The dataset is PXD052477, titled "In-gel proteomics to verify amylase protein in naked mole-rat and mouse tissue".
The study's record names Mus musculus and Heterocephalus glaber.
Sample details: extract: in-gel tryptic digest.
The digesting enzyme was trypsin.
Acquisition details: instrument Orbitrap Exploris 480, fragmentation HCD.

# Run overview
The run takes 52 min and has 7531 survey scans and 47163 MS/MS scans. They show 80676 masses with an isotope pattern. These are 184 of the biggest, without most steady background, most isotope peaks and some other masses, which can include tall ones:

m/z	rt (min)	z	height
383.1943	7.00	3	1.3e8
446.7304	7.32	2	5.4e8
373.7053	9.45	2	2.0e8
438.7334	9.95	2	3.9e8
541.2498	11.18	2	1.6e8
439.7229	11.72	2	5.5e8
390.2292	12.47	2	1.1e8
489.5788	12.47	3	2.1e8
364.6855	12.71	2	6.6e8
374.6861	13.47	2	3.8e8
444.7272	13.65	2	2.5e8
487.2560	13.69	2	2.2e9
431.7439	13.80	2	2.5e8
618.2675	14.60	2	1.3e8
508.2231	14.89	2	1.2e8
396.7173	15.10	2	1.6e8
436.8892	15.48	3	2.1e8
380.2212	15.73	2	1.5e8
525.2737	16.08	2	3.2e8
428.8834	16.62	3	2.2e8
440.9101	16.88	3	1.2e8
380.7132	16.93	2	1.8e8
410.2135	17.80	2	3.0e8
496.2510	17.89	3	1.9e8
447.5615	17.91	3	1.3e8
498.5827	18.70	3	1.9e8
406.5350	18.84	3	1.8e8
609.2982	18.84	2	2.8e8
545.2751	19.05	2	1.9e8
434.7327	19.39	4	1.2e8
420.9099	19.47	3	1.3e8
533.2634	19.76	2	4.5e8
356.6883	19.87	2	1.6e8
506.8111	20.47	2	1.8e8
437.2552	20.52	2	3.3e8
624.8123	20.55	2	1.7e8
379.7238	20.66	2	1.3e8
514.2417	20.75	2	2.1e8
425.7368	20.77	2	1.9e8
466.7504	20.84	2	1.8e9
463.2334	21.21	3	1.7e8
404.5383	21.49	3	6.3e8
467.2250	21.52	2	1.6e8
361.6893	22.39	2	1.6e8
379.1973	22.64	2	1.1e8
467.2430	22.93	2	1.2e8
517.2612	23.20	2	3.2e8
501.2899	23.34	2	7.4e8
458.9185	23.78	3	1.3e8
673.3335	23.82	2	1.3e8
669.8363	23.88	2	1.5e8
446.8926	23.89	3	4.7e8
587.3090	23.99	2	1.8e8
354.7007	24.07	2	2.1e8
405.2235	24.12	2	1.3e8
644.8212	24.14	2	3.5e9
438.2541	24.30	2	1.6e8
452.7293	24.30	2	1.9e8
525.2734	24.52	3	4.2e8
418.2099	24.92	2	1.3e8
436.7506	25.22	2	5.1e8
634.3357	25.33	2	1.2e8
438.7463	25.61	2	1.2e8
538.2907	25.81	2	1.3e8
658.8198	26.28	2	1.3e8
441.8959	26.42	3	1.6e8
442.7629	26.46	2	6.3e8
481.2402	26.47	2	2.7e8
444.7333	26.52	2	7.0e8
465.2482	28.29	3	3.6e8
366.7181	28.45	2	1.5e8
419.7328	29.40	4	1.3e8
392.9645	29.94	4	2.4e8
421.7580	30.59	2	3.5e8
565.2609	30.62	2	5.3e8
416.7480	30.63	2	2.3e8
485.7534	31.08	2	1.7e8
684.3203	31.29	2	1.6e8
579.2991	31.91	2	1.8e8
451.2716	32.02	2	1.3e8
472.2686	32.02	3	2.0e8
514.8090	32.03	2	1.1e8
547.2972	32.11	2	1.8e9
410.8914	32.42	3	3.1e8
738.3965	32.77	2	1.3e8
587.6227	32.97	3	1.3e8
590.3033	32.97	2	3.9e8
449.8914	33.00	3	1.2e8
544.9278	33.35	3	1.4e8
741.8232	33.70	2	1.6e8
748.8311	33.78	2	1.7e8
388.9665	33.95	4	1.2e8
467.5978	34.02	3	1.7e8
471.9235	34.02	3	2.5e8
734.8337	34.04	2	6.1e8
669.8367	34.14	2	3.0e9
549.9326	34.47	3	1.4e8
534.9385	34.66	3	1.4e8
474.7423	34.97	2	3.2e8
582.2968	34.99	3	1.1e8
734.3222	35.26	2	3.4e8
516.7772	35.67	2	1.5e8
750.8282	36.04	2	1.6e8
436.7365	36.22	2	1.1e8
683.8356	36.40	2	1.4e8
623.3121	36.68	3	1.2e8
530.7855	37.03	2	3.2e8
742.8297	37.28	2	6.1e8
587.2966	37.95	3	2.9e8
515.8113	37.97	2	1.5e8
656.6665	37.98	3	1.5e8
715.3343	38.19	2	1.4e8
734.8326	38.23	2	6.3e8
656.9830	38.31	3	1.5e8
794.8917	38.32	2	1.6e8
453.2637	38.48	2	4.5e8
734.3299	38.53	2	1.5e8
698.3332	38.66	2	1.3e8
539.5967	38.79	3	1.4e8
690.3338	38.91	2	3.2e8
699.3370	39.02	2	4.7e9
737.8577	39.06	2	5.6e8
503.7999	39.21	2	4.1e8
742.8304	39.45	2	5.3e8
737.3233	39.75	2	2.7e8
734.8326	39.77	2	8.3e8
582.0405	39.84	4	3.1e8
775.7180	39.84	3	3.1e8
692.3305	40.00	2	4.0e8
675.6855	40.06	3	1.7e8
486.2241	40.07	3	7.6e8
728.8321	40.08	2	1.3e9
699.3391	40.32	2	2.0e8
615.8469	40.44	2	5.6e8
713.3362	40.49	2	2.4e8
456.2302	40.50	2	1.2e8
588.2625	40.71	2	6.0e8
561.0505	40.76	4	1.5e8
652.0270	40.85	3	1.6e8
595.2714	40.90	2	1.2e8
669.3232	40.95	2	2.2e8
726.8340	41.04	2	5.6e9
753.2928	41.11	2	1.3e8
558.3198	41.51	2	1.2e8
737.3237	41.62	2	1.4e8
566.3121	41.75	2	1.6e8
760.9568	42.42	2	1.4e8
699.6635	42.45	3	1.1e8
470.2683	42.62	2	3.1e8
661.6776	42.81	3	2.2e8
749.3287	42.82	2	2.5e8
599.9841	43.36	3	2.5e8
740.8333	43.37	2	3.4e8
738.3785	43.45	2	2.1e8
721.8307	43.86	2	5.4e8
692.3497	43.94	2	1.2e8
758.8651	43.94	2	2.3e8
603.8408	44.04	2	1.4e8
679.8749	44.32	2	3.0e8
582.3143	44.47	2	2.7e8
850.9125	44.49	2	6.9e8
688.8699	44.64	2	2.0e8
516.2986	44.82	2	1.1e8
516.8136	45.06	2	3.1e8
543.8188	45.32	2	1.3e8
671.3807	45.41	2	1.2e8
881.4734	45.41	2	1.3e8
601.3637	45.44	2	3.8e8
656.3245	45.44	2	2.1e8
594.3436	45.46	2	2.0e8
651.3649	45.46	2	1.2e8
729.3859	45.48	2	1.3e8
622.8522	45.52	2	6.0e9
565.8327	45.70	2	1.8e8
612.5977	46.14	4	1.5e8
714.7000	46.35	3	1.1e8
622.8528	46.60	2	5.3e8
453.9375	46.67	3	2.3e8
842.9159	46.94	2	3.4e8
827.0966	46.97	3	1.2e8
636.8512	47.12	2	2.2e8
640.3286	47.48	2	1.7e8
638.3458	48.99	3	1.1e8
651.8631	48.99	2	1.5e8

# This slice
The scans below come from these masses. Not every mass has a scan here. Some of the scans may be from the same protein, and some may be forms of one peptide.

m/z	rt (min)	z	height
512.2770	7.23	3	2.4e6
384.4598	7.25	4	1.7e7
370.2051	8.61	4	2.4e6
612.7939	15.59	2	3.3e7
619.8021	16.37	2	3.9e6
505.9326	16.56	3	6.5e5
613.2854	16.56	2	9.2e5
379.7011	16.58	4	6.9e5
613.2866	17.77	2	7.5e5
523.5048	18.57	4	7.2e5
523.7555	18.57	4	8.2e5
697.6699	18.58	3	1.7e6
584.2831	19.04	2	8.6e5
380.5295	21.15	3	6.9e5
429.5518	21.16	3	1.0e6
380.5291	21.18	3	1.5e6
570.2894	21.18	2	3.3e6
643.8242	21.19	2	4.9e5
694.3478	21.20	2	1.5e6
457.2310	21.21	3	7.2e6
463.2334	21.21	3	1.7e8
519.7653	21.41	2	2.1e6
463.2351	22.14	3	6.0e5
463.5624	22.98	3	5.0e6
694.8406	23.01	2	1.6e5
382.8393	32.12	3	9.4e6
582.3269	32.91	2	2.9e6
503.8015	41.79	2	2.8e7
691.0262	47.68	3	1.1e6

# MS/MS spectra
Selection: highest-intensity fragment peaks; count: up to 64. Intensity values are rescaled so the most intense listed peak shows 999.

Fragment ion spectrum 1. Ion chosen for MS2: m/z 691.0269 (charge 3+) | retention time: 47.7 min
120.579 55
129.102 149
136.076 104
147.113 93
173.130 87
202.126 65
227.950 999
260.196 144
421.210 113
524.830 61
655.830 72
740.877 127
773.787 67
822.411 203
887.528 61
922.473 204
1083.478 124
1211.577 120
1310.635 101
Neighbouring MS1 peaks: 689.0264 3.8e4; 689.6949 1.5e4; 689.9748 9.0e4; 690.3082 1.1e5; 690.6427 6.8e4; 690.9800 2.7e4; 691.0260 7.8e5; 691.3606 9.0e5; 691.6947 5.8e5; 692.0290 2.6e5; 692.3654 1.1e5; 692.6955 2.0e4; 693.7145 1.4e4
Suggested sequence: AGVSLYGIVKDSEDVYDLK
Estimated confidence: 90%
Annotated peaks: 129.102: y(1)-H2O, 136.076: imm Y, 147.113: y(1), 260.196: y(2), 421.210: int(SLYG), 655.830: y(11) 2+, 740.877: y(13) 2+, 822.411: y(14) 2+, 922.473: y(16) 2+, 1083.478: y(9), 1211.577: y(10), 1310.635: y(11)

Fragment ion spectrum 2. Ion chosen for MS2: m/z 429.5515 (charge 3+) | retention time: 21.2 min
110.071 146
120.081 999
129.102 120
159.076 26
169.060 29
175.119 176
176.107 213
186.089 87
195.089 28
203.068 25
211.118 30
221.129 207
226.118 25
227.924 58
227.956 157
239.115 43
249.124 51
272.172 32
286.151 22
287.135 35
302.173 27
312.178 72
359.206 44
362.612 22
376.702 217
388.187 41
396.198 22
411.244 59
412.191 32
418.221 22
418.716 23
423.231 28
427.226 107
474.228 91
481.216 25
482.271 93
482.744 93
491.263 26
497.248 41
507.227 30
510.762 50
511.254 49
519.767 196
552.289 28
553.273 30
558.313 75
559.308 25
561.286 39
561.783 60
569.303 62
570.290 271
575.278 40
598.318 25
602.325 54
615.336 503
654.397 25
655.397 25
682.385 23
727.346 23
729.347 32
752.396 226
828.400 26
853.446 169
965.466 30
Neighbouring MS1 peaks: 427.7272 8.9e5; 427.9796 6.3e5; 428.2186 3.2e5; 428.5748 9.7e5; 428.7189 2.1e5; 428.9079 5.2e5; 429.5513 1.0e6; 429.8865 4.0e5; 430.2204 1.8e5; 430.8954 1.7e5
Suggested sequence: FTGQTHGFVHR
Estimated confidence: 99%
Annotated peaks: 110.071: imm H, 120.081: imm F, 159.076: int(TG), 175.119: y(1), 186.089: int(GQ), 195.089: int(HG), 211.118: int(TH-CO), 221.129: a(2), 239.115: int(TH), 249.124: b(2), 287.135: int(TGQ), 312.178: y(2), 376.702: y(6) 2+, 411.244: y(3), 418.221: y(7)-H2O 2+, 418.716: y(7)-NH3 2+, 427.226: y(7) 2+, 482.744: y(8)-NH3 2+, 510.762: y(9)-H2O 2+, 511.254: y(9)-NH3 2+, 519.767: y(9) 2+, 558.313: y(4), 561.286: y(10)-H2O 2+, 570.290: y(10) 2+, 615.336: y(5), 752.396: y(6), 853.446: y(7)

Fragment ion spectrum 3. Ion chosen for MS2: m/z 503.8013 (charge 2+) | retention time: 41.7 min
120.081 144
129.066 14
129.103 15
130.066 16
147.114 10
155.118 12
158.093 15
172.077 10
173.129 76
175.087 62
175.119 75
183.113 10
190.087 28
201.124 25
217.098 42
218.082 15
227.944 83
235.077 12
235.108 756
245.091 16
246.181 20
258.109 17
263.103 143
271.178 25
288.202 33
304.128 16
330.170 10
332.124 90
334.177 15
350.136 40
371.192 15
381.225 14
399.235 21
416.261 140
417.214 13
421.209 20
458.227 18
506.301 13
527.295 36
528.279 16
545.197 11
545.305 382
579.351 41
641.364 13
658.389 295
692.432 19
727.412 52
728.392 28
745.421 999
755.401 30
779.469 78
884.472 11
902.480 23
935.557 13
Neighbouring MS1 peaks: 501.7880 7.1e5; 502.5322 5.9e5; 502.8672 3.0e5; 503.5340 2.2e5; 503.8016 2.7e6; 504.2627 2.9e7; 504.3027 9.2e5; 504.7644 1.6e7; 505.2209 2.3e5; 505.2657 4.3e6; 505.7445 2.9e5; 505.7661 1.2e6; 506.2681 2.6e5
Suggested sequence: AGVSLYGIVK
Estimated confidence: 90%
Annotated peaks: 129.066: b(2), 129.103: y(1)-H2O, 147.114: y(1), 246.181: y(2), 381.225: y(7)-H2O 2+, 579.351: y(5), 692.432: y(6), 779.469: y(7), 935.557: y(9)
Likely co-fragmented peptide: DFSLEQLR, 2+, precursor 504.26. Ions: 175.119: y(1), 263.103: b(2), 288.202: y(2), 350.136: b(3), 416.261: y(3), 545.305: y(4), 658.389: y(5), 745.421: y(6)

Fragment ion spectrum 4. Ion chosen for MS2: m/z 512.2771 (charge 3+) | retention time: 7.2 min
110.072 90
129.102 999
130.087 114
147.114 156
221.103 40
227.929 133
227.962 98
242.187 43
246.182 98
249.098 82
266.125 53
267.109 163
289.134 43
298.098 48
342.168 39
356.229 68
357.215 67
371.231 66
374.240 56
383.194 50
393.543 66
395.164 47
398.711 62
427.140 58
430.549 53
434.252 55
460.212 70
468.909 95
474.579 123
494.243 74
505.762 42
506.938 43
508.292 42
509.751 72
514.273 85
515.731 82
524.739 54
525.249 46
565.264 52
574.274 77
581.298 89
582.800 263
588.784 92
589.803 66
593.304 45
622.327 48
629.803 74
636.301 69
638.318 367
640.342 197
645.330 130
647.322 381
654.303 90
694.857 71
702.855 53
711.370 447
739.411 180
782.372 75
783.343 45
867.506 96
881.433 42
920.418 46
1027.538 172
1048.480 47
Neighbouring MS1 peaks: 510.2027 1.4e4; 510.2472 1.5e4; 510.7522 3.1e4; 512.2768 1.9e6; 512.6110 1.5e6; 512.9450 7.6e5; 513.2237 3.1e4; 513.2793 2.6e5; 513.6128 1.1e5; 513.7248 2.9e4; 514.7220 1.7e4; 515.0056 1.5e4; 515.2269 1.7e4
Suggested sequence: LKEHC[+57.0215]KVEHQVK
Estimated confidence: 99%
Annotated peaks: 110.072: imm H, 129.102: y(1)-H2O, 130.087: y(1)-NH3, 147.114: y(1), 242.187: b(2), 246.182: y(2), 249.098: int(EH-H2O), 266.125: int(HQ), 267.109: int(EH), 289.134: int(C[+57.0215]K), 298.098: int(HC[+57.0215]), 356.229: y(3)-H2O, 357.215: y(3)-NH3, 371.231: b(3), 374.240: y(3), 398.711: b(6) 2+, 427.140: int(EHC[+57.0215]), 434.252: y(7) 2+, 505.762: y(8)-NH3 2+, 508.292: b(4), 514.273: y(8) 2+, 581.298: b(9) 2+, 582.800: y(9) 2+, 622.327: y(5)-H2O, 638.318: y(10)-H2O 2+, 640.342: y(5), 645.330: b(10) 2+, 647.322: y(10) 2+, 694.857: b(11) 2+, 702.855: y(11)-NH3 2+, 711.370: y(11) 2+, 739.411: y(6), 867.506: y(7), 1027.538: y(8)

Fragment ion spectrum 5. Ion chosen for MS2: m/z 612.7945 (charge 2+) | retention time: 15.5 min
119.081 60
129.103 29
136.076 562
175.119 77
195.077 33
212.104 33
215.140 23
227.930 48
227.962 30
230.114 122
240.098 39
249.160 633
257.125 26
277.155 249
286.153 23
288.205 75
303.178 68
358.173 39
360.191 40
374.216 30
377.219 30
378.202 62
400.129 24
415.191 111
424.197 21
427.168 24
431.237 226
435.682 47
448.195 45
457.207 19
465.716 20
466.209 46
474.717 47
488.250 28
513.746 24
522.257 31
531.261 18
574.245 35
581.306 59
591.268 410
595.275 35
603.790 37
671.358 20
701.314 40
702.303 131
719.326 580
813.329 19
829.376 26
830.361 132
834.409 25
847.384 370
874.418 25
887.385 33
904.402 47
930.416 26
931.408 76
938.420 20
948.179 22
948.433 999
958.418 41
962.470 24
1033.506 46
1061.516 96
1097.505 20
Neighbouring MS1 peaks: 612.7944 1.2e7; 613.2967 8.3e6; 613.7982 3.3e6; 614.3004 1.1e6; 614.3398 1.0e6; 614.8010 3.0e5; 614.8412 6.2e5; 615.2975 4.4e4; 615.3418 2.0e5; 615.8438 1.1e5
Suggested sequence: YLTQQC[+57.0215]GAQR
Estimated confidence: 99%
Annotated peaks: 136.076: imm Y, 175.119: y(1), 212.104: int(TQ-H2O), 215.140: int(LT), 230.114: int(TQ), 249.160: a(2), 257.125: int(QQ), 277.155: b(2), 286.153: y(2)-NH3, 303.178: y(2), 358.173: int(TQQ), 360.191: b(3)-H2O, 374.216: y(3), 378.202: b(3), 424.197: y(7) 2+, 431.237: y(4), 465.716: y(8)-H2O 2+, 466.209: y(8)-NH3 2+, 474.717: y(8) 2+, 488.250: b(4)-H2O, 522.257: y(9)-H2O 2+, 531.261: y(9) 2+, 574.245: y(5)-NH3, 591.268: y(5), 603.790: precursor-H2O 2+, 702.303: y(6)-NH3, 719.326: y(6), 830.361: y(7)-NH3, 847.384: y(7), 904.402: b(8)-H2O, 930.416: y(8)-H2O, 931.408: y(8)-NH3, 948.433: y(8), 1061.516: y(9)

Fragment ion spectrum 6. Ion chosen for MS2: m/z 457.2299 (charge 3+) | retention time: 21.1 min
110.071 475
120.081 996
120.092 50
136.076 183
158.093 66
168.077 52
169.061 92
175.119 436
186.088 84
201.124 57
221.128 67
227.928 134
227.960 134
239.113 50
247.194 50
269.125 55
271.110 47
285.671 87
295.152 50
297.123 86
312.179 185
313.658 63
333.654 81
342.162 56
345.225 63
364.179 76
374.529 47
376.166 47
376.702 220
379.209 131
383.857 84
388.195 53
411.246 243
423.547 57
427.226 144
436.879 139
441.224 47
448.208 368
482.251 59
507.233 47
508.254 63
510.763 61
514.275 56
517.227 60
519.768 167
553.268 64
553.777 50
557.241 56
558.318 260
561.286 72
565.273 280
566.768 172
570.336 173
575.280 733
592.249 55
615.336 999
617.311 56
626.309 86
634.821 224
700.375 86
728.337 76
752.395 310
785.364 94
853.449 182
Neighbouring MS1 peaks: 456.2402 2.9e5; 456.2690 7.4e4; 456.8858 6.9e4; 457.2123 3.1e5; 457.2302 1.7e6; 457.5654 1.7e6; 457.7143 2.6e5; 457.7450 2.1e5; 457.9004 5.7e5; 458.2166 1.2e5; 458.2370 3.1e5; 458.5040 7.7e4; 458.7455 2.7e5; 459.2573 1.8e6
Relative to scan 2, this peptide measures about 83.04 Da heavier. Shared peaks include scan 2's y(3), y(4), y(5), y(6), y(6) 2+, y(7), y(7) 2+ and y(9) 2+.
Suggested sequence: TFT[-18.0106]GQTHGFVHR
Estimated confidence: 80%
Other contenders: something unlisted (prob. 20%)
Annotated peaks: 110.071: imm H, 120.081: imm F, 158.093: y(1)-NH3, 175.119: y(1), 186.088: int(GQ), 221.128: a(2), 239.113: int(TH), 269.125: int(T[-18.0106]GQ), 295.152: y(2)-NH3, 312.179: y(2), 374.529: y(10) 3+, 376.702: y(6) 2+, 411.246: y(3), 423.547: y(11) 3+, 427.226: y(7) 2+, 441.224: int(HGFV), 482.251: y(8)-H2O 2+, 510.763: y(9)-H2O 2+, 519.768: y(9) 2+, 558.318: y(4), 561.286: y(10) 2+, 615.336: y(5), 626.309: y(11)-NH3 2+, 634.821: y(11) 2+, 752.395: y(6), 853.449: y(7)

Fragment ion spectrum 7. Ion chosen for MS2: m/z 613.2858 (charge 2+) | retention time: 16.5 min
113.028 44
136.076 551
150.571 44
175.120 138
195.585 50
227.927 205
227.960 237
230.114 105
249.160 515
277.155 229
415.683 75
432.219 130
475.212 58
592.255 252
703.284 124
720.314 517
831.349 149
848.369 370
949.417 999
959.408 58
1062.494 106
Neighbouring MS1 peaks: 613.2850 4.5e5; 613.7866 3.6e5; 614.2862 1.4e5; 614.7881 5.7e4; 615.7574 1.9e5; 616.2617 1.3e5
Compared with scan 5, the neutral mass is about 0.98 Da heavier. Shared peaks include that scan's b(2) and y(1). Shifted by that mass: that scan's y(4) to 432.219, y(5) to 592.255, y(6) to 720.314, y(7) to 848.369, y(8) to 949.417.
Suggested sequence: YLTQQC[+57.0215]GAQ[+0.9840]R
Estimated confidence: 95%
Annotated peaks: 136.076: imm Y, 175.120: y(1), 230.114: int(TQ), 249.160: a(2), 277.155: b(2), 432.219: y(4), 475.212: y(8) 2+, 592.255: y(5), 703.284: y(6)-NH3, 720.314: y(6), 831.349: y(7)-NH3, 848.369: y(7), 949.417: y(8), 1062.494: y(9)

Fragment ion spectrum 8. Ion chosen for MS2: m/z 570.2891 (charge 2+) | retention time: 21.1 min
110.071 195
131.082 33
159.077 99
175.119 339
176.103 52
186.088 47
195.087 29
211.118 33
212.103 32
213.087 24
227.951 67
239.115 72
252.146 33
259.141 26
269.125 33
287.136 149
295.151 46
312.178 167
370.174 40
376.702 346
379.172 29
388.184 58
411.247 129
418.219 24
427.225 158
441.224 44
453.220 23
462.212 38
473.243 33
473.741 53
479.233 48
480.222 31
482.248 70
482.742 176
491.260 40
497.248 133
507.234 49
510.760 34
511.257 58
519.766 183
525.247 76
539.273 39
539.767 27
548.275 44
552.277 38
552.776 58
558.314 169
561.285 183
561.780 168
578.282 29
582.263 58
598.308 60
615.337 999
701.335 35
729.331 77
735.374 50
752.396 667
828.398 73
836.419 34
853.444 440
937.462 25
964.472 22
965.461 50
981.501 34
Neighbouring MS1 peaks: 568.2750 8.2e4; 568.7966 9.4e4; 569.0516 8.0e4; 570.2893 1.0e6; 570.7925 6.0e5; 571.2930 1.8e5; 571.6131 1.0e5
Against scan 2, this peptide measures about 147.07 Da lighter. The two peak together, so the shorter may have broken off the longer in the ion source. The peaks in common include scan 2's y(3), y(4), y(5), y(6), y(6) 2+, y(7), y(7) 2+ and y(9) 2+.
Suggested sequence: TGQTHGFVHR
Estimated confidence: 99%
Annotated peaks: 110.071: imm H, 131.082: a(2), 159.077: b(2), 175.119: y(1), 186.088: int(GQ), 195.087: int(HG), 211.118: int(TH-CO), 239.115: int(TH), 259.141: a(3), 269.125: b(3)-H2O, 287.136: b(3), 295.151: y(2)-NH3, 312.178: y(2), 370.174: b(4)-H2O, 376.702: y(6) 2+, 388.184: b(4), 411.247: y(3), 418.219: y(7)-H2O 2+, 427.225: y(7) 2+, 441.224: int(HGFV), 482.248: y(8)-H2O 2+, 482.742: y(8)-NH3 2+, 491.260: y(8) 2+, 497.248: a(5), 507.234: b(5)-H2O, 510.760: y(9)-H2O 2+, 511.257: y(9)-NH3 2+, 519.766: y(9) 2+, 525.247: b(5), 558.314: y(4), 561.285: precursor-H2O 2+, 561.780: precursor-NH3 2+, 582.263: b(6), 598.308: y(5)-NH3, 615.337: y(5), 701.335: a(7), 729.331: b(7), 735.374: y(6)-NH3, 752.396: y(6), 828.398: b(8), 836.419: y(7)-NH3, 853.444: y(7), 937.462: a(9), 964.472: y(8)-NH3, 965.461: b(9), 981.501: y(8)

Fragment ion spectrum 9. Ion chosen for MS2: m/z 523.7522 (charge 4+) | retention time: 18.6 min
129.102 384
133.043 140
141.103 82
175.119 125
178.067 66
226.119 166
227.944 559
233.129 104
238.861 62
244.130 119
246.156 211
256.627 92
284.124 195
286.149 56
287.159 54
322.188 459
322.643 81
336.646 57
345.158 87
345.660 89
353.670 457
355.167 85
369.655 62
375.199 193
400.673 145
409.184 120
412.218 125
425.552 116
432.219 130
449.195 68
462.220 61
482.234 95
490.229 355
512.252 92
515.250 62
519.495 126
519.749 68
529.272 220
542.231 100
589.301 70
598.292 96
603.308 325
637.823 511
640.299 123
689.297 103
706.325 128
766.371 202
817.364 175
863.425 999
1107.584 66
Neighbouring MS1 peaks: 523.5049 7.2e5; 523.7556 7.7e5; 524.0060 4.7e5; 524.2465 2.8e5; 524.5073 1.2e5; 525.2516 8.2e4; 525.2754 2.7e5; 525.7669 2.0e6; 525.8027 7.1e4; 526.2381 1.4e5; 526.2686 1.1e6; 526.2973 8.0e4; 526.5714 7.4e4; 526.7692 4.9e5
Suggested sequence: KREDC[+57.0215]QPADKPYIDEAR selected as M+1
Estimated confidence: 90%
Annotated peaks: 133.043: imm C(cam), 175.119: y(1), 226.119: int(QP), 244.130: int(DK), 246.156: y(2), 256.627: b(4)-NH3 2+, 284.124: int(PAD), 286.149: int(RE), 336.646: b(5)-NH3 2+, 345.158: b(5) 2+, 345.660: b(5) 2+ isotope, 375.199: y(3), 400.673: b(6)-NH3 2+, 409.184: b(6) 2+, 412.218: int(PADK), 425.552: y(11) 3+, 432.219: y(7) 2+, 449.195: b(7)-NH3 2+, 490.229: y(4), 512.252: b(4)-NH3, 529.272: b(4), 542.231: b(9)-NH3 2+, 589.301: y(10) 2+, 603.308: y(5), 637.823: y(11) 2+, 689.297: b(5), 766.371: y(6), 817.364: b(6), 863.425: y(7)

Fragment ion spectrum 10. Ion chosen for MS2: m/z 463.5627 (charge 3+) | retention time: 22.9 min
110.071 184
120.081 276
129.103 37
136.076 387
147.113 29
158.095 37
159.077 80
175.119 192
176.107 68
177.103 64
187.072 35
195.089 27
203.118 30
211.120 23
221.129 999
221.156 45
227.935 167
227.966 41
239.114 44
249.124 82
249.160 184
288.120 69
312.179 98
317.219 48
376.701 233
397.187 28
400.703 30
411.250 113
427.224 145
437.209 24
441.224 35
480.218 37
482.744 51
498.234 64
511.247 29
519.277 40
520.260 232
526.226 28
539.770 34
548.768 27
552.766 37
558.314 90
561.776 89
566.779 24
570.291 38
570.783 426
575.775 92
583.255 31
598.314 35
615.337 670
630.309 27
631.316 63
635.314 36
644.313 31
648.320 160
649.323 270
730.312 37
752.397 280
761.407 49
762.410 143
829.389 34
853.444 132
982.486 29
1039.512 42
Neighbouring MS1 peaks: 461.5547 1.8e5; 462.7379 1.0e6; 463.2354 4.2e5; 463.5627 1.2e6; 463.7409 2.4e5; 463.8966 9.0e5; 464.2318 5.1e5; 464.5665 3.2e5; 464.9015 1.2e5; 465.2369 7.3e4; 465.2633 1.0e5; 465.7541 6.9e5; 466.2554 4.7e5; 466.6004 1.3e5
Against scan 2, this peptide measures about 102.03 Da heavier. Recurring here: that scan's y(2), y(3), y(4), y(5), y(6), y(6) 2+, y(7) and y(7) 2+. Shifted by that mass, divided by the ion's charge: that scan's y(9) 2+ to 570.783 (y(10) 2+ here).
Suggested sequence: TFTGQ[+0.9840]THGFVHR
Estimated confidence: 99%
Annotated peaks: 110.071: imm H, 120.081: imm F, 158.095: y(1)-NH3, 159.077: int(TG), 175.119: y(1), 187.072: int(GQ[+0.9840]), 195.089: int(HG), 211.120: int(TH-CO), 221.129: a(2), 239.114: int(TH), 249.124: b(2), 288.120: int(TGQ[+0.9840]), 312.179: y(2), 376.701: y(6) 2+, 411.250: y(3), 427.224: y(7) 2+, 441.224: int(HGFV), 482.744: y(8)-H2O 2+, 511.247: y(9)-H2O 2+, 520.260: y(9) 2+, 558.314: y(4), 561.776: y(10)-H2O 2+, 570.783: y(10) 2+, 598.314: y(5)-NH3, 615.337: y(5), 635.314: y(11)-H2O 2+, 644.313: y(11) 2+, 752.397: y(6), 853.444: y(7), 982.486: y(8), 1039.512: y(9)

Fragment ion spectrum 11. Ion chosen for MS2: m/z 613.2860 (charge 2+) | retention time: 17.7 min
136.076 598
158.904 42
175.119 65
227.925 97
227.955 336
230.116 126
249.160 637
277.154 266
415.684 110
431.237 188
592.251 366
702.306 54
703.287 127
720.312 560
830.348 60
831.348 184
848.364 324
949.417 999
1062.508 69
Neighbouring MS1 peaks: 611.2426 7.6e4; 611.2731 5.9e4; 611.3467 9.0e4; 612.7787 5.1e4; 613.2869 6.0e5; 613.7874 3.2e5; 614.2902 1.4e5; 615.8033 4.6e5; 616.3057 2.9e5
The same precursor as scan 7. Recurring here: scan 7's b(2), y(1), y(5), y(6), y(7), y(8) and y(9).
Suggested sequence: YLTQQC[+57.0215]GAQ[+0.9840]R
Estimated confidence: 90%
Annotated peaks: 136.076: imm Y, 175.119: y(1), 230.116: int(TQ), 249.160: a(2), 277.154: b(2), 592.251: y(5), 703.287: y(6)-NH3, 720.312: y(6), 831.348: y(7)-NH3, 848.364: y(7), 949.417: y(8), 1062.508: y(9)

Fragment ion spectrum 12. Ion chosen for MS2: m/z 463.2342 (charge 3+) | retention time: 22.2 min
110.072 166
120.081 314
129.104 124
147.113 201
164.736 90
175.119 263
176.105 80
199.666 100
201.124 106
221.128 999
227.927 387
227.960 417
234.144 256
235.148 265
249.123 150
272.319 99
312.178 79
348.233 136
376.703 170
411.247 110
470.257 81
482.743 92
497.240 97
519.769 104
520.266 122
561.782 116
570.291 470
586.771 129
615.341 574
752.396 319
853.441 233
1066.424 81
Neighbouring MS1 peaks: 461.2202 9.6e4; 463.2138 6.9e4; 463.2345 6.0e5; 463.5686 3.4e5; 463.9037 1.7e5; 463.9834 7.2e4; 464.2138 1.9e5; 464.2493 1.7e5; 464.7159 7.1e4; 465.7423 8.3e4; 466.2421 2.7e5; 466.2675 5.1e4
Relative to scan 10, this peptide measures about 0.99 Da lighter. Recurring here: scan 10's b(2), y(1), y(2), y(3), y(5), y(6), y(6) 2+ and y(7). Moved by the same mass, divided by the ion's charge: scan 10's y(9) 2+ to 519.769, y(10) 2+ to 570.291.
Suggested sequence: TFTGQTHGFVHR
Estimated confidence: 99%
Annotated peaks: 110.072: imm H, 120.081: imm F, 175.119: y(1), 221.128: a(2), 249.123: b(2), 312.178: y(2), 376.703: y(6) 2+, 411.247: y(3), 482.743: y(8)-NH3 2+, 519.769: y(9) 2+, 561.782: y(10)-NH3 2+, 570.291: y(10) 2+, 615.341: y(5), 752.396: y(6), 853.441: y(7)

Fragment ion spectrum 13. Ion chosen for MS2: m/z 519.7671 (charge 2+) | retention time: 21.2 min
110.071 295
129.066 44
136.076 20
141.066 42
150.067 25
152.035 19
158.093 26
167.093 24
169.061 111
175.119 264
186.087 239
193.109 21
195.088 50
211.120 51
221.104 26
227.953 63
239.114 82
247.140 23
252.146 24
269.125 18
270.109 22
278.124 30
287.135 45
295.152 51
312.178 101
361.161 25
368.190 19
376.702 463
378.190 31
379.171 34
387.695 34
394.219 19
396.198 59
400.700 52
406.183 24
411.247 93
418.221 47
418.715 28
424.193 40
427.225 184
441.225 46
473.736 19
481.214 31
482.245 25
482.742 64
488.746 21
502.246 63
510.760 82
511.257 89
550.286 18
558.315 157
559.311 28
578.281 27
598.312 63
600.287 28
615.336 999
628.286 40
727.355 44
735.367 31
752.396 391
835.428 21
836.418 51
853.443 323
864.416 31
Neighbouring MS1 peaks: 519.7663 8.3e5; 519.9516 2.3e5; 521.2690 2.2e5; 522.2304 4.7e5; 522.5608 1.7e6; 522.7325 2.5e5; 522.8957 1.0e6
Compared with scan 8, the neutral mass is about 101.04 Da lighter. The peaks in common include scan 8's y(2), y(3), y(4), y(5), y(6), y(6) 2+, y(7) and y(7) 2+. Shifted by that mass: scan 8's b(3) to 186.087 (b(2) here), b(4) to 287.135 (b(3) here), b(5) to 424.193 (b(4) here), b(6) to 481.214 (b(5) here), b(7) to 628.286 (b(6) here).
Suggested sequence: GQTHGFVHR
Estimated confidence: 99%
Annotated peaks: 110.071: imm H, 158.093: a(2), 167.093: int(HG-CO), 169.061: b(2)-NH3, 175.119: y(1), 186.087: b(2), 195.088: int(HG), 211.120: int(TH-CO), 221.104: int(TH-H2O), 239.114: int(TH), 269.125: b(3)-H2O, 270.109: b(3)-NH3, 287.135: b(3), 295.152: y(2)-NH3, 312.178: y(2), 368.190: y(6)-NH3 2+, 376.702: y(6) 2+, 394.219: y(3)-NH3, 396.198: a(4), 406.183: b(4)-H2O, 411.247: y(3), 418.221: y(7)-H2O 2+, 418.715: y(7)-NH3 2+, 424.193: b(4), 427.225: y(7) 2+, 441.225: int(HGFV), 481.214: b(5), 482.245: y(8)-H2O 2+, 482.742: y(8)-NH3 2+, 510.760: precursor-H2O 2+, 511.257: precursor-NH3 2+, 558.315: y(4), 598.312: y(5)-NH3, 600.287: a(6), 615.336: y(5), 628.286: b(6), 727.355: b(7), 735.367: y(6)-NH3, 752.396: y(6), 835.428: y(7)-H2O, 836.418: y(7)-NH3, 853.443: y(7), 864.416: b(8)

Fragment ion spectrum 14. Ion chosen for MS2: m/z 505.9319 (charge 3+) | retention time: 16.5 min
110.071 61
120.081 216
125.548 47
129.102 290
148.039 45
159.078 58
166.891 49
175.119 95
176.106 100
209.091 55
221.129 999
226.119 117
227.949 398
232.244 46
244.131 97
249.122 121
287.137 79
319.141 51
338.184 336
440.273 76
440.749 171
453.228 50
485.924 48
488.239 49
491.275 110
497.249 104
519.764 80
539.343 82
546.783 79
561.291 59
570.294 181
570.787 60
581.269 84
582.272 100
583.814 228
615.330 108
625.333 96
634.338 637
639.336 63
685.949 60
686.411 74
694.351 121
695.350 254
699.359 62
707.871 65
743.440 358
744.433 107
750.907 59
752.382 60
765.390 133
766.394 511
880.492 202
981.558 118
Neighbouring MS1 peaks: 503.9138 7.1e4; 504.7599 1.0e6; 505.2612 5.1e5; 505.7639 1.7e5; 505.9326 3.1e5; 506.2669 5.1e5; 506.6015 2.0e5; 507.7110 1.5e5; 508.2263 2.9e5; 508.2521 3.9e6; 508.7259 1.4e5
Against scan 12, this peptide measures about 128.09 Da heavier. Shared peaks include that scan's b(2). Shifted by that mass, divided by the ion's charge: scan 12's y(2) to 440.273 (y(3) here), y(3) to 539.343 (y(4) here), y(6) to 880.492 (y(7) here), y(6) 2+ to 440.749 (y(7) 2+ here), y(9) 2+ to 583.814 (y(10) 2+ here).
Suggested sequence: TFTGQTHGFVHRK
Estimated confidence: 99%
Annotated peaks: 110.071: imm H, 120.081: imm F, 129.102: y(1)-H2O, 159.078: int(TG), 221.129: a(2), 249.122: b(2), 287.137: int(TGQ), 440.273: y(3), 440.749: y(7) 2+, 491.275: y(8) 2+, 539.343: y(4), 583.814: y(10) 2+, 625.333: y(11)-H2O 2+, 634.338: y(11) 2+, 686.411: y(5), 699.359: y(12)-NH3 2+, 707.871: y(12) 2+, 880.492: y(7)

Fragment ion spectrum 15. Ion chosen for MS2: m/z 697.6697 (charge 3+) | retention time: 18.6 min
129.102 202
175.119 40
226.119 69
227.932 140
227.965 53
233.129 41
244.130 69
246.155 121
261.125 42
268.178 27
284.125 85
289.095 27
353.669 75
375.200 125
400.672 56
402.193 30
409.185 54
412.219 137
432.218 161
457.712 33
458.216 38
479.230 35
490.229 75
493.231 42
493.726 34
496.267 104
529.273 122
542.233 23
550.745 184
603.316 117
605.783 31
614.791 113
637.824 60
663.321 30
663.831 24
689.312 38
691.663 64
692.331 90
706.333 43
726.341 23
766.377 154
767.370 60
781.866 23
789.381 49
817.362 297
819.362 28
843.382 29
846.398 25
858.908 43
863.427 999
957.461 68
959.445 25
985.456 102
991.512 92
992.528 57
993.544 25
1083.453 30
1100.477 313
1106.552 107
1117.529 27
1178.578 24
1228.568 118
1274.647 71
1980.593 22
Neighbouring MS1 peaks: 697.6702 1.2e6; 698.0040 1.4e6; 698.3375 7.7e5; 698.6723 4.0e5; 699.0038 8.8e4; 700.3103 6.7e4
Suggested sequence: KREDC[+57.0215]QPADKPYIDEAR
Estimated confidence: 99%
Annotated peaks: 175.119: y(1), 226.119: int(QP), 233.129: int(PY-CO), 244.130: int(DK), 246.155: y(2), 261.125: int(PY), 268.178: b(2)-NH3, 284.125: int(PAD), 289.095: int(C[+57.0215]Q), 375.200: y(3), 400.672: b(6)-NH3 2+, 409.185: b(6) 2+, 412.219: int(PADK), 432.218: y(7) 2+, 457.712: b(7) 2+, 458.216: b(7) 2+ isotope, 490.229: y(4), 493.231: b(8) 2+, 496.267: y(8) 2+, 529.273: b(4), 542.233: b(9)-NH3 2+, 550.745: b(9) 2+, 603.316: y(5), 605.783: b(10)-H2O 2+, 614.791: b(10) 2+, 637.824: y(11) 2+, 663.321: b(11) 2+, 689.312: b(5), 691.663: precursor-H2O 3+, 766.377: y(6), 781.866: y(13) 2+, 817.362: b(6), 846.398: y(7)-NH3, 858.908: b(14) 2+, 863.427: y(7), 957.461: a(8), 985.456: b(8), 991.512: y(8), 1083.453: b(9)-NH3, 1100.477: b(9), 1106.552: y(9), 1228.568: b(10), 1274.647: y(11)

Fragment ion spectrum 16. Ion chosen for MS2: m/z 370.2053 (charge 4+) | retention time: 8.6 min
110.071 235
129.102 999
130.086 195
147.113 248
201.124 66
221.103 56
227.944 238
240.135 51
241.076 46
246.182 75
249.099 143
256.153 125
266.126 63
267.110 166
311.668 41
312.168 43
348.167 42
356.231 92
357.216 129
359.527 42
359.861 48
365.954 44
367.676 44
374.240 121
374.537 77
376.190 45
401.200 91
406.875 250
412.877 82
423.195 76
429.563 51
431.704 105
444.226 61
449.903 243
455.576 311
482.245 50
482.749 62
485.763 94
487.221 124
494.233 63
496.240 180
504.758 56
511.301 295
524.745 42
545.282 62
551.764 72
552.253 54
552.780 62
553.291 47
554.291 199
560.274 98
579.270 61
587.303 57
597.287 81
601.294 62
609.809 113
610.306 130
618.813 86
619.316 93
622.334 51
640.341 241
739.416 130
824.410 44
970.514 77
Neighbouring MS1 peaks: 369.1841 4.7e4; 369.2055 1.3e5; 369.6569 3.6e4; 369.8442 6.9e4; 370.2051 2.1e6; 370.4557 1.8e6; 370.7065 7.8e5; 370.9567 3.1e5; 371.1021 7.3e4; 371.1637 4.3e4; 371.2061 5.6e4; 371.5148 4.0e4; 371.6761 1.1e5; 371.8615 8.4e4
Compared with scan 4, this peptide measures about 57.02 Da lighter. Shared peaks include scan 4's y(1), y(2), y(3), y(5) and y(6). Moved by the same mass, divided by the ion's charge: scan 4's b(9) 2+ to 552.780, y(8) to 970.514, y(8) 2+ to 485.763, y(9) 2+ to 554.291, y(10) 2+ to 618.813.
Suggested sequence: LKEHCKVEHQVK
Estimated confidence: 99%
Annotated peaks: 110.071: imm H, 129.102: y(1)-H2O, 130.086: y(1)-NH3, 147.113: y(1), 241.076: int(HC), 246.182: y(2), 249.099: int(EH-H2O), 256.153: y(4) 2+, 266.126: int(HQ), 267.110: int(EH), 311.668: y(5)-H2O 2+, 356.231: y(3)-H2O, 357.216: y(3)-NH3, 374.240: y(3), 412.877: y(10) 3+, 455.576: y(11) 3+, 485.763: y(8) 2+, 494.233: int(VEHQ), 511.301: y(4), 545.282: y(9)-H2O 2+, 552.780: b(9) 2+, 554.291: y(9) 2+, 609.809: y(10)-H2O 2+, 610.306: y(10)-NH3 2+, 618.813: y(10) 2+, 619.316: y(10) 2+ isotope, 622.334: y(5)-H2O, 640.341: y(5), 739.416: y(6), 970.514: y(8)

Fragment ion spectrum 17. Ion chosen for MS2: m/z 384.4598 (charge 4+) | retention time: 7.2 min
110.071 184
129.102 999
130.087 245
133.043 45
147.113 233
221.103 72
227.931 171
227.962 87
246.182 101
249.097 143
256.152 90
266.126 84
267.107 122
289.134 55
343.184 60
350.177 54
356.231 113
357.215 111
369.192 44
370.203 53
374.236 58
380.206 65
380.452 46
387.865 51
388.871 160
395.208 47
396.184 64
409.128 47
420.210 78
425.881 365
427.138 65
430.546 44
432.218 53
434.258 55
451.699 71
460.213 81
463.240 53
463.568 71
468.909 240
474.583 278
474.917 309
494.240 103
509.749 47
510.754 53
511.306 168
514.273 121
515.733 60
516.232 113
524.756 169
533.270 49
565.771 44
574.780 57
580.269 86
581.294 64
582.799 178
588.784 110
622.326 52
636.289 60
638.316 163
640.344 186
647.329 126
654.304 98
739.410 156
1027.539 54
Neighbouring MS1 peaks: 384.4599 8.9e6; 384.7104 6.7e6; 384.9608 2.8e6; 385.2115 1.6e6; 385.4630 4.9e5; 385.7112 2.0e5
Same neutral mass as scan 4, at another charge and at about the same time. Shared peaks include scan 4's y(3), y(5), y(6), y(7) 2+, y(8), y(8) 2+, y(9) 2+ and y(10) 2+.
Suggested sequence: LKEHC[+57.0215]KVEHQVK
Estimated confidence: 99%
Annotated peaks: 110.071: imm H, 129.102: y(1)-H2O, 130.087: y(1)-NH3, 133.043: imm C(cam), 147.113: y(1), 246.182: y(2), 249.097: int(EH-H2O), 256.152: y(4) 2+, 266.126: int(HQ), 267.107: int(EH), 289.134: int(C[+57.0215]K), 343.184: y(8) 3+, 356.231: y(3)-H2O, 357.215: y(3)-NH3, 370.203: y(6) 2+, 374.236: y(3), 380.206: precursor-NH3 4+, 387.865: b(9) 3+, 388.871: y(9) 3+, 409.128: int(EHC[+57.0215]-H2O), 427.138: int(EHC[+57.0215]), 430.546: b(10) 3+, 434.258: y(7) 2+, 463.568: b(11) 3+, 474.583: y(11) 3+, 474.917: y(11) 3+ isotope, 511.306: y(4), 514.273: y(8) 2+, 581.294: b(9) 2+, 582.799: y(9) 2+, 622.326: y(5)-H2O, 638.316: y(10)-H2O 2+, 640.344: y(5), 647.329: y(10) 2+, 739.410: y(6), 1027.539: y(8)

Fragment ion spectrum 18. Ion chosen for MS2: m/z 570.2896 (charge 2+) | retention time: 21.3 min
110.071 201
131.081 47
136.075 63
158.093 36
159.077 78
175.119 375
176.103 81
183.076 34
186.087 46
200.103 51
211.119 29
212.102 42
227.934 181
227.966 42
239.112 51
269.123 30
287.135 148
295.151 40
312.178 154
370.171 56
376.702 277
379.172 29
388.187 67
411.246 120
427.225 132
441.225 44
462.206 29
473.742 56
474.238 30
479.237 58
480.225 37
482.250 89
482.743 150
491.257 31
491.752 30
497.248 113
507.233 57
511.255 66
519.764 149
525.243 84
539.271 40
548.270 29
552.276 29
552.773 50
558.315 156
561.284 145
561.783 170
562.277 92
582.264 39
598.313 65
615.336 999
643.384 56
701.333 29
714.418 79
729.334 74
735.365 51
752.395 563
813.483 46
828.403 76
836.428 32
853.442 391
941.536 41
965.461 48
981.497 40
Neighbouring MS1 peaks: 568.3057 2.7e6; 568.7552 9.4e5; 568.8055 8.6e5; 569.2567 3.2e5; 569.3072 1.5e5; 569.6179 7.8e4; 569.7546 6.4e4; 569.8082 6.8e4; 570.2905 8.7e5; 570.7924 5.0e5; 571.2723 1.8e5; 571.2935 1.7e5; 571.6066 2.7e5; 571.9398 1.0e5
The same precursor as scan 8 and at about the same time. The peaks in common include scan 8's y(5), y(6), y(6) 2+, y(7), y(7) 2+, y(8), y(8) 2+ and y(9) 2+.
Suggested sequence: TGQTHGFVHR
Estimated confidence: 99%
Annotated peaks: 110.071: imm H, 131.081: a(2), 158.093: y(1)-NH3, 159.077: b(2), 175.119: y(1), 186.087: int(GQ), 211.119: int(TH-CO), 239.112: int(TH), 269.123: b(3)-H2O, 287.135: b(3), 295.151: y(2)-NH3, 312.178: y(2), 370.171: b(4)-H2O, 376.702: y(6) 2+, 388.187: b(4), 411.246: y(3), 427.225: y(7) 2+, 441.225: int(HGFV), 482.250: y(8)-H2O 2+, 482.743: y(8)-NH3 2+, 491.257: y(8) 2+, 497.248: a(5), 507.233: b(5)-H2O, 511.255: y(9)-NH3 2+, 519.764: y(9) 2+, 525.243: b(5), 558.315: y(4), 561.284: precursor-H2O 2+, 561.783: precursor-H2O 2+ isotope, 582.264: b(6), 598.313: y(5)-NH3, 615.336: y(5), 701.333: a(7), 729.334: b(7), 735.365: y(6)-NH3, 752.395: y(6), 828.403: b(8), 853.442: y(7), 965.461: b(9), 981.497: y(8)

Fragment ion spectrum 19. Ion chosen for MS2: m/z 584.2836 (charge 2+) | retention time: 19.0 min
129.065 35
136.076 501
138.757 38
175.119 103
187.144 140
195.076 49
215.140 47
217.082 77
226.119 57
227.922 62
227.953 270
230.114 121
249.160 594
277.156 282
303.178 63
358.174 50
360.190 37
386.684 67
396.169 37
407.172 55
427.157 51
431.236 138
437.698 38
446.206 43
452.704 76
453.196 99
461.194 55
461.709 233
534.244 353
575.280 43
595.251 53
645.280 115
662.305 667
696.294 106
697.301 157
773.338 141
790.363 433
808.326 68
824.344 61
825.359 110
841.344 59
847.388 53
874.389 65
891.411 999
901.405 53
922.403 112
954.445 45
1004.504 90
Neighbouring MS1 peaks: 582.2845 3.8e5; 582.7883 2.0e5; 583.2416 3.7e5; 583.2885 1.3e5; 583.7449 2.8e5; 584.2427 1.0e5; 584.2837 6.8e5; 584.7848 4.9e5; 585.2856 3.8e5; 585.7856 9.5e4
Compared with scan 5, this peptide measures about 57.02 Da lighter. The peaks in common include scan 5's b(2), y(1), y(2) and y(4). Shifted by that mass, divided by the ion's charge: that scan's y(5) to 534.244, y(6) to 662.305, y(7) to 790.363, y(8) to 891.411, y(8) 2+ to 446.206.
Suggested sequence: YLTQQCGAQR
Estimated confidence: 99%
Annotated peaks: 129.065: int(GA), 136.076: imm Y, 175.119: y(1), 187.144: int(LT-CO), 215.140: int(LT), 230.114: int(TQ), 249.160: a(2), 277.156: b(2), 303.178: y(2), 358.174: int(TQQ), 360.190: b(3)-H2O, 431.236: y(4), 437.698: y(8)-NH3 2+, 446.206: y(8) 2+, 534.244: y(5), 575.280: precursor-H2O 2+, 645.280: y(6)-NH3, 662.305: y(6), 773.338: y(7)-NH3, 790.363: y(7), 874.389: y(8)-NH3, 891.411: y(8), 1004.504: y(9)

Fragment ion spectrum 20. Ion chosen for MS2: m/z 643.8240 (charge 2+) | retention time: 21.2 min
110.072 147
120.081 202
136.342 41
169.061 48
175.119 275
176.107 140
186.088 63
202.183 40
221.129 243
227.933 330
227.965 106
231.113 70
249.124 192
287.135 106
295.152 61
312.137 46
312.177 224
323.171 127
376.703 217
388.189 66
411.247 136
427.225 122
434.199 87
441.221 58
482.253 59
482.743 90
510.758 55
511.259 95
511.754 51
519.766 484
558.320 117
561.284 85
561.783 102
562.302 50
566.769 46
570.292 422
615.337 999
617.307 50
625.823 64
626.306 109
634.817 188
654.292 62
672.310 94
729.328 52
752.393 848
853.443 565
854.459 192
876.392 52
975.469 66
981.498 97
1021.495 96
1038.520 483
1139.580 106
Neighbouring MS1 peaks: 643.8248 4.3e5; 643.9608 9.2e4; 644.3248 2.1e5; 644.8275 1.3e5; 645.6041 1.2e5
Same neutral mass as scan 2, at another charge and at about the same time. The peaks in common include scan 2's y(4), y(5), y(6), y(6) 2+, y(7), y(7) 2+, y(9) 2+ and y(10) 2+.
Suggested sequence: FTGQTHGFVHR
Estimated confidence: 99%
Annotated peaks: 110.072: imm H, 120.081: imm F, 175.119: y(1), 186.088: int(GQ), 221.129: a(2), 231.113: b(2)-H2O, 249.124: b(2), 287.135: int(TGQ), 295.152: y(2)-NH3, 312.177: y(2), 376.703: y(6) 2+, 411.247: y(3), 427.225: y(7) 2+, 434.199: b(4), 441.221: int(HGFV), 482.253: y(8)-H2O 2+, 482.743: y(8)-NH3 2+, 510.758: y(9)-H2O 2+, 511.259: y(9)-NH3 2+, 519.766: y(9) 2+, 558.320: y(4), 561.284: y(10)-H2O 2+, 561.783: y(10)-NH3 2+, 570.292: y(10) 2+, 615.337: y(5), 634.817: precursor-H2O 2+, 654.292: b(6)-H2O, 672.310: b(6), 729.328: b(7), 752.393: y(6), 853.443: y(7), 876.392: b(8), 975.469: b(9), 981.498: y(8), 1021.495: y(9)-NH3, 1038.520: y(9), 1139.580: y(10)

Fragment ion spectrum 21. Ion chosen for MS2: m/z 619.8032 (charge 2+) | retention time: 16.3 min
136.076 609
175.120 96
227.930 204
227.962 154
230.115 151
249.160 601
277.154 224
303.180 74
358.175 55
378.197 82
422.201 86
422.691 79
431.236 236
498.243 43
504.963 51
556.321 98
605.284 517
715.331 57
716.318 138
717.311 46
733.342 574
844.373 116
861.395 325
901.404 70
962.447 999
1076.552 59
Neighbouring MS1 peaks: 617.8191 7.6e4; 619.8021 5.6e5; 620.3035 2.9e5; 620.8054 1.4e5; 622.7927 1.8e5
Relative to scan 5, the neutral mass is about 14.02 Da heavier. Recurring here: that scan's b(2), b(3), y(1), y(2) and y(4). Moved by the same mass: scan 5's y(5) to 605.284, y(6) to 733.342, y(7) to 861.395, y(8) to 962.447.
Suggested sequence: YLTQQC[+71.0371]GAQR
Estimated confidence: 90%
Annotated peaks: 136.076: imm Y, 175.120: y(1), 230.115: int(TQ), 249.160: a(2), 277.154: b(2), 303.180: y(2), 358.175: int(TQQ), 378.197: b(3), 422.691: y(7)-NH3 2+, 431.236: y(4), 605.284: y(5), 716.318: y(6)-NH3, 733.342: y(6), 844.373: y(7)-NH3, 861.395: y(7), 962.447: y(8)

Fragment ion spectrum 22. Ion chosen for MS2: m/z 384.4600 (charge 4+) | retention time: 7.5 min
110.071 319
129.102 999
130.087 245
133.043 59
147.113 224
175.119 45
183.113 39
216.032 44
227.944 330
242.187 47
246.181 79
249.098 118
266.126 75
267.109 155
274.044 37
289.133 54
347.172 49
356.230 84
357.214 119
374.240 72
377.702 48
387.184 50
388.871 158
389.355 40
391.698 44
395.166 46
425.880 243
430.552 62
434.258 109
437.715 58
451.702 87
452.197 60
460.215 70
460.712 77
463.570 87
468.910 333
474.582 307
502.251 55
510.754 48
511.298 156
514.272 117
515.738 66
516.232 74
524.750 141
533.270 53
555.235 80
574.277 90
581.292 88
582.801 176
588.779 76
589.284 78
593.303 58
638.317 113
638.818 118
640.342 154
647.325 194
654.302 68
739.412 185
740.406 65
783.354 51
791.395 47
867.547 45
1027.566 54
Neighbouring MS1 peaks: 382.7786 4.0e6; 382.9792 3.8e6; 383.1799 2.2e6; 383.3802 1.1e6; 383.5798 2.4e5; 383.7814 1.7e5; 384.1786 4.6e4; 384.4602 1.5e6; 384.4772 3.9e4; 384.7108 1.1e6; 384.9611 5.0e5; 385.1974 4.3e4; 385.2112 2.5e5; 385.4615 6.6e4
Same precursor as scan 17 and at about the same time. Shared peaks include that scan's y(5), y(6), y(7) 2+, y(8) 2+, y(9) 2+, y(9) 3+, y(10) 2+ and y(11) 3+.
Suggested sequence: LKEHC[+57.0215]KVEHQVK
Estimated confidence: 99%
Annotated peaks: 110.071: imm H, 129.102: y(1)-H2O, 130.087: y(1)-NH3, 133.043: imm C(cam), 147.113: y(1), 242.187: b(2), 246.181: y(2), 249.098: int(EH-H2O), 266.126: int(HQ), 267.109: int(EH), 289.133: int(C[+57.0215]K), 356.230: y(3)-H2O, 357.214: y(3)-NH3, 374.240: y(3), 388.871: y(9) 3+, 395.166: int(EHQ), 430.552: b(10) 3+, 434.258: y(7) 2+, 474.582: y(11) 3+, 511.298: y(4), 514.272: y(8) 2+, 555.235: int(KEHC[+57.0215]), 581.292: b(9) 2+, 582.801: y(9) 2+, 638.317: y(10)-H2O 2+, 638.818: y(10)-H2O 2+ isotope, 640.342: y(5), 647.325: y(10) 2+, 739.412: y(6)

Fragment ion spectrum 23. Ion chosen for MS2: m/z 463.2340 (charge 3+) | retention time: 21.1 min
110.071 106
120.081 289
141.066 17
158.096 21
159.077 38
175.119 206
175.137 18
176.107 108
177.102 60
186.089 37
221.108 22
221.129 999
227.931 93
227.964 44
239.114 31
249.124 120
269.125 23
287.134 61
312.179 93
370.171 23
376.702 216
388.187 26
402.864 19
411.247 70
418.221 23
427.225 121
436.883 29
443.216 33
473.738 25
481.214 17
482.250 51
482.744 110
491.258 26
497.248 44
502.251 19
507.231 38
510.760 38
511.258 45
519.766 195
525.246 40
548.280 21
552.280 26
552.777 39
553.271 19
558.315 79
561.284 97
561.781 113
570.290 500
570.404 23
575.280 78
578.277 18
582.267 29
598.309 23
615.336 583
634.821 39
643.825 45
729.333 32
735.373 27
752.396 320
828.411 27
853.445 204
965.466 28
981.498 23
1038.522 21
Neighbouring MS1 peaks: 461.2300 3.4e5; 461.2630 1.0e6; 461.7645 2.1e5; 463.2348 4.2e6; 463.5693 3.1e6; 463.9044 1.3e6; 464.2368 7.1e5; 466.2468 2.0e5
Same precursor as scan 12. Shared peaks include that scan's y(2), y(3), y(5), y(6), y(6) 2+, y(7), y(9) 2+ and y(10) 2+.
Suggested sequence: TFTGQTHGFVHR
Estimated confidence: 99%
Annotated peaks: 110.071: imm H, 120.081: imm F, 141.066: int(TG-H2O), 159.077: int(TG), 175.119: y(1), 186.089: int(GQ), 221.129: a(2), 239.114: int(TH), 249.124: b(2), 269.125: int(TGQ-H2O), 287.134: int(TGQ), 312.179: y(2), 376.702: y(6) 2+, 411.247: y(3), 418.221: y(7)-H2O 2+, 427.225: y(7) 2+, 482.250: y(8)-H2O 2+, 482.744: y(8)-NH3 2+, 491.258: y(8) 2+, 510.760: y(9)-H2O 2+, 511.258: y(9)-NH3 2+, 519.766: y(9) 2+, 558.315: y(4), 561.284: y(10)-H2O 2+, 561.781: y(10)-NH3 2+, 570.290: y(10) 2+, 598.309: y(5)-NH3, 615.336: y(5), 634.821: y(11)-H2O 2+, 643.825: y(11) 2+, 735.373: y(6)-NH3, 752.396: y(6), 853.445: y(7), 981.498: y(8), 1038.522: y(9)

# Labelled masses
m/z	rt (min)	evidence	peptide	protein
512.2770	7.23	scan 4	LKEHC[+57.0215]KVEHQVK	Cmbl
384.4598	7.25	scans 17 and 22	LKEHC[+57.0215]KVEHQVK	Cmbl
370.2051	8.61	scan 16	LKEHCKVEHQVK	Cmbl
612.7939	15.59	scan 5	YLTQQC[+57.0215]GAQR	Cmbl
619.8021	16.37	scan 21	YLTQQC[+71.0371]GAQR	Cmbl
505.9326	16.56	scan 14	TFTGQTHGFVHRK	Cmbl
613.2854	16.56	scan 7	YLTQQC[+57.0215]GAQ[+0.9840]R	Cmbl
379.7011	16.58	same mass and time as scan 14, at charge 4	TFTGQTHGFVHRK	Cmbl
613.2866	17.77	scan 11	YLTQQC[+57.0215]GAQ[+0.9840]R	Cmbl
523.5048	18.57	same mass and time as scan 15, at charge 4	KREDC[+57.0215]QPADKPYIDEAR	Cmbl
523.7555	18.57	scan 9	KREDC[+57.0215]QPADKPYIDEAR selected as M+1	Cmbl
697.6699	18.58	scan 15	KREDC[+57.0215]QPADKPYIDEAR	Cmbl
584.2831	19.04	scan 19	YLTQQCGAQR	Cmbl
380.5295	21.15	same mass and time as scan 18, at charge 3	TGQTHGFVHR	Cmbl
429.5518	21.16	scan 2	FTGQTHGFVHR	Cmbl
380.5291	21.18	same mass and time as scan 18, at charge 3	TGQTHGFVHR	Cmbl
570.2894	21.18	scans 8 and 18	TGQTHGFVHR	Cmbl
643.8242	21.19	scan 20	FTGQTHGFVHR	Cmbl
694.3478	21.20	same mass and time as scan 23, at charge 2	TFTGQTHGFVHR	Cmbl
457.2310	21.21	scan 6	TFT[-18.0106]GQTHGFVHR (uncertain)	Cmbl, if the peptide is right
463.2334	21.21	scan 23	TFTGQTHGFVHR	Cmbl
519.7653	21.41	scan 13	GQTHGFVHR	Cmbl
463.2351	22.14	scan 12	TFTGQTHGFVHR	Cmbl
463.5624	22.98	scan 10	TFTGQ[+0.9840]THGFVHR	Cmbl
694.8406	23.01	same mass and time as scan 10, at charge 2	TFTGQ[+0.9840]THGFVHR	Cmbl
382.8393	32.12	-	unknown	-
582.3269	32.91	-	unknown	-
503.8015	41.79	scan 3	AGVSLYGIVK	Cmbl
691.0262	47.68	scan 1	AGVSLYGIVKDSEDVYDLK	Cmbl

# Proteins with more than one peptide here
- Scans 1, 2, 3, 4, 5, 7, 8, 9, 10, 11, 12, 13, 14, 15, 16, 17, 18, 19, 20, 21, 22 and 23: 10 peptides of Carboxymethylenebutenolidase homolog (Cmbl, G5B709, Heterocephalus glaber). These scans cover residues 116-125, 150-168 and 194-234 of its 245 residues. Scan 6 may belong here too.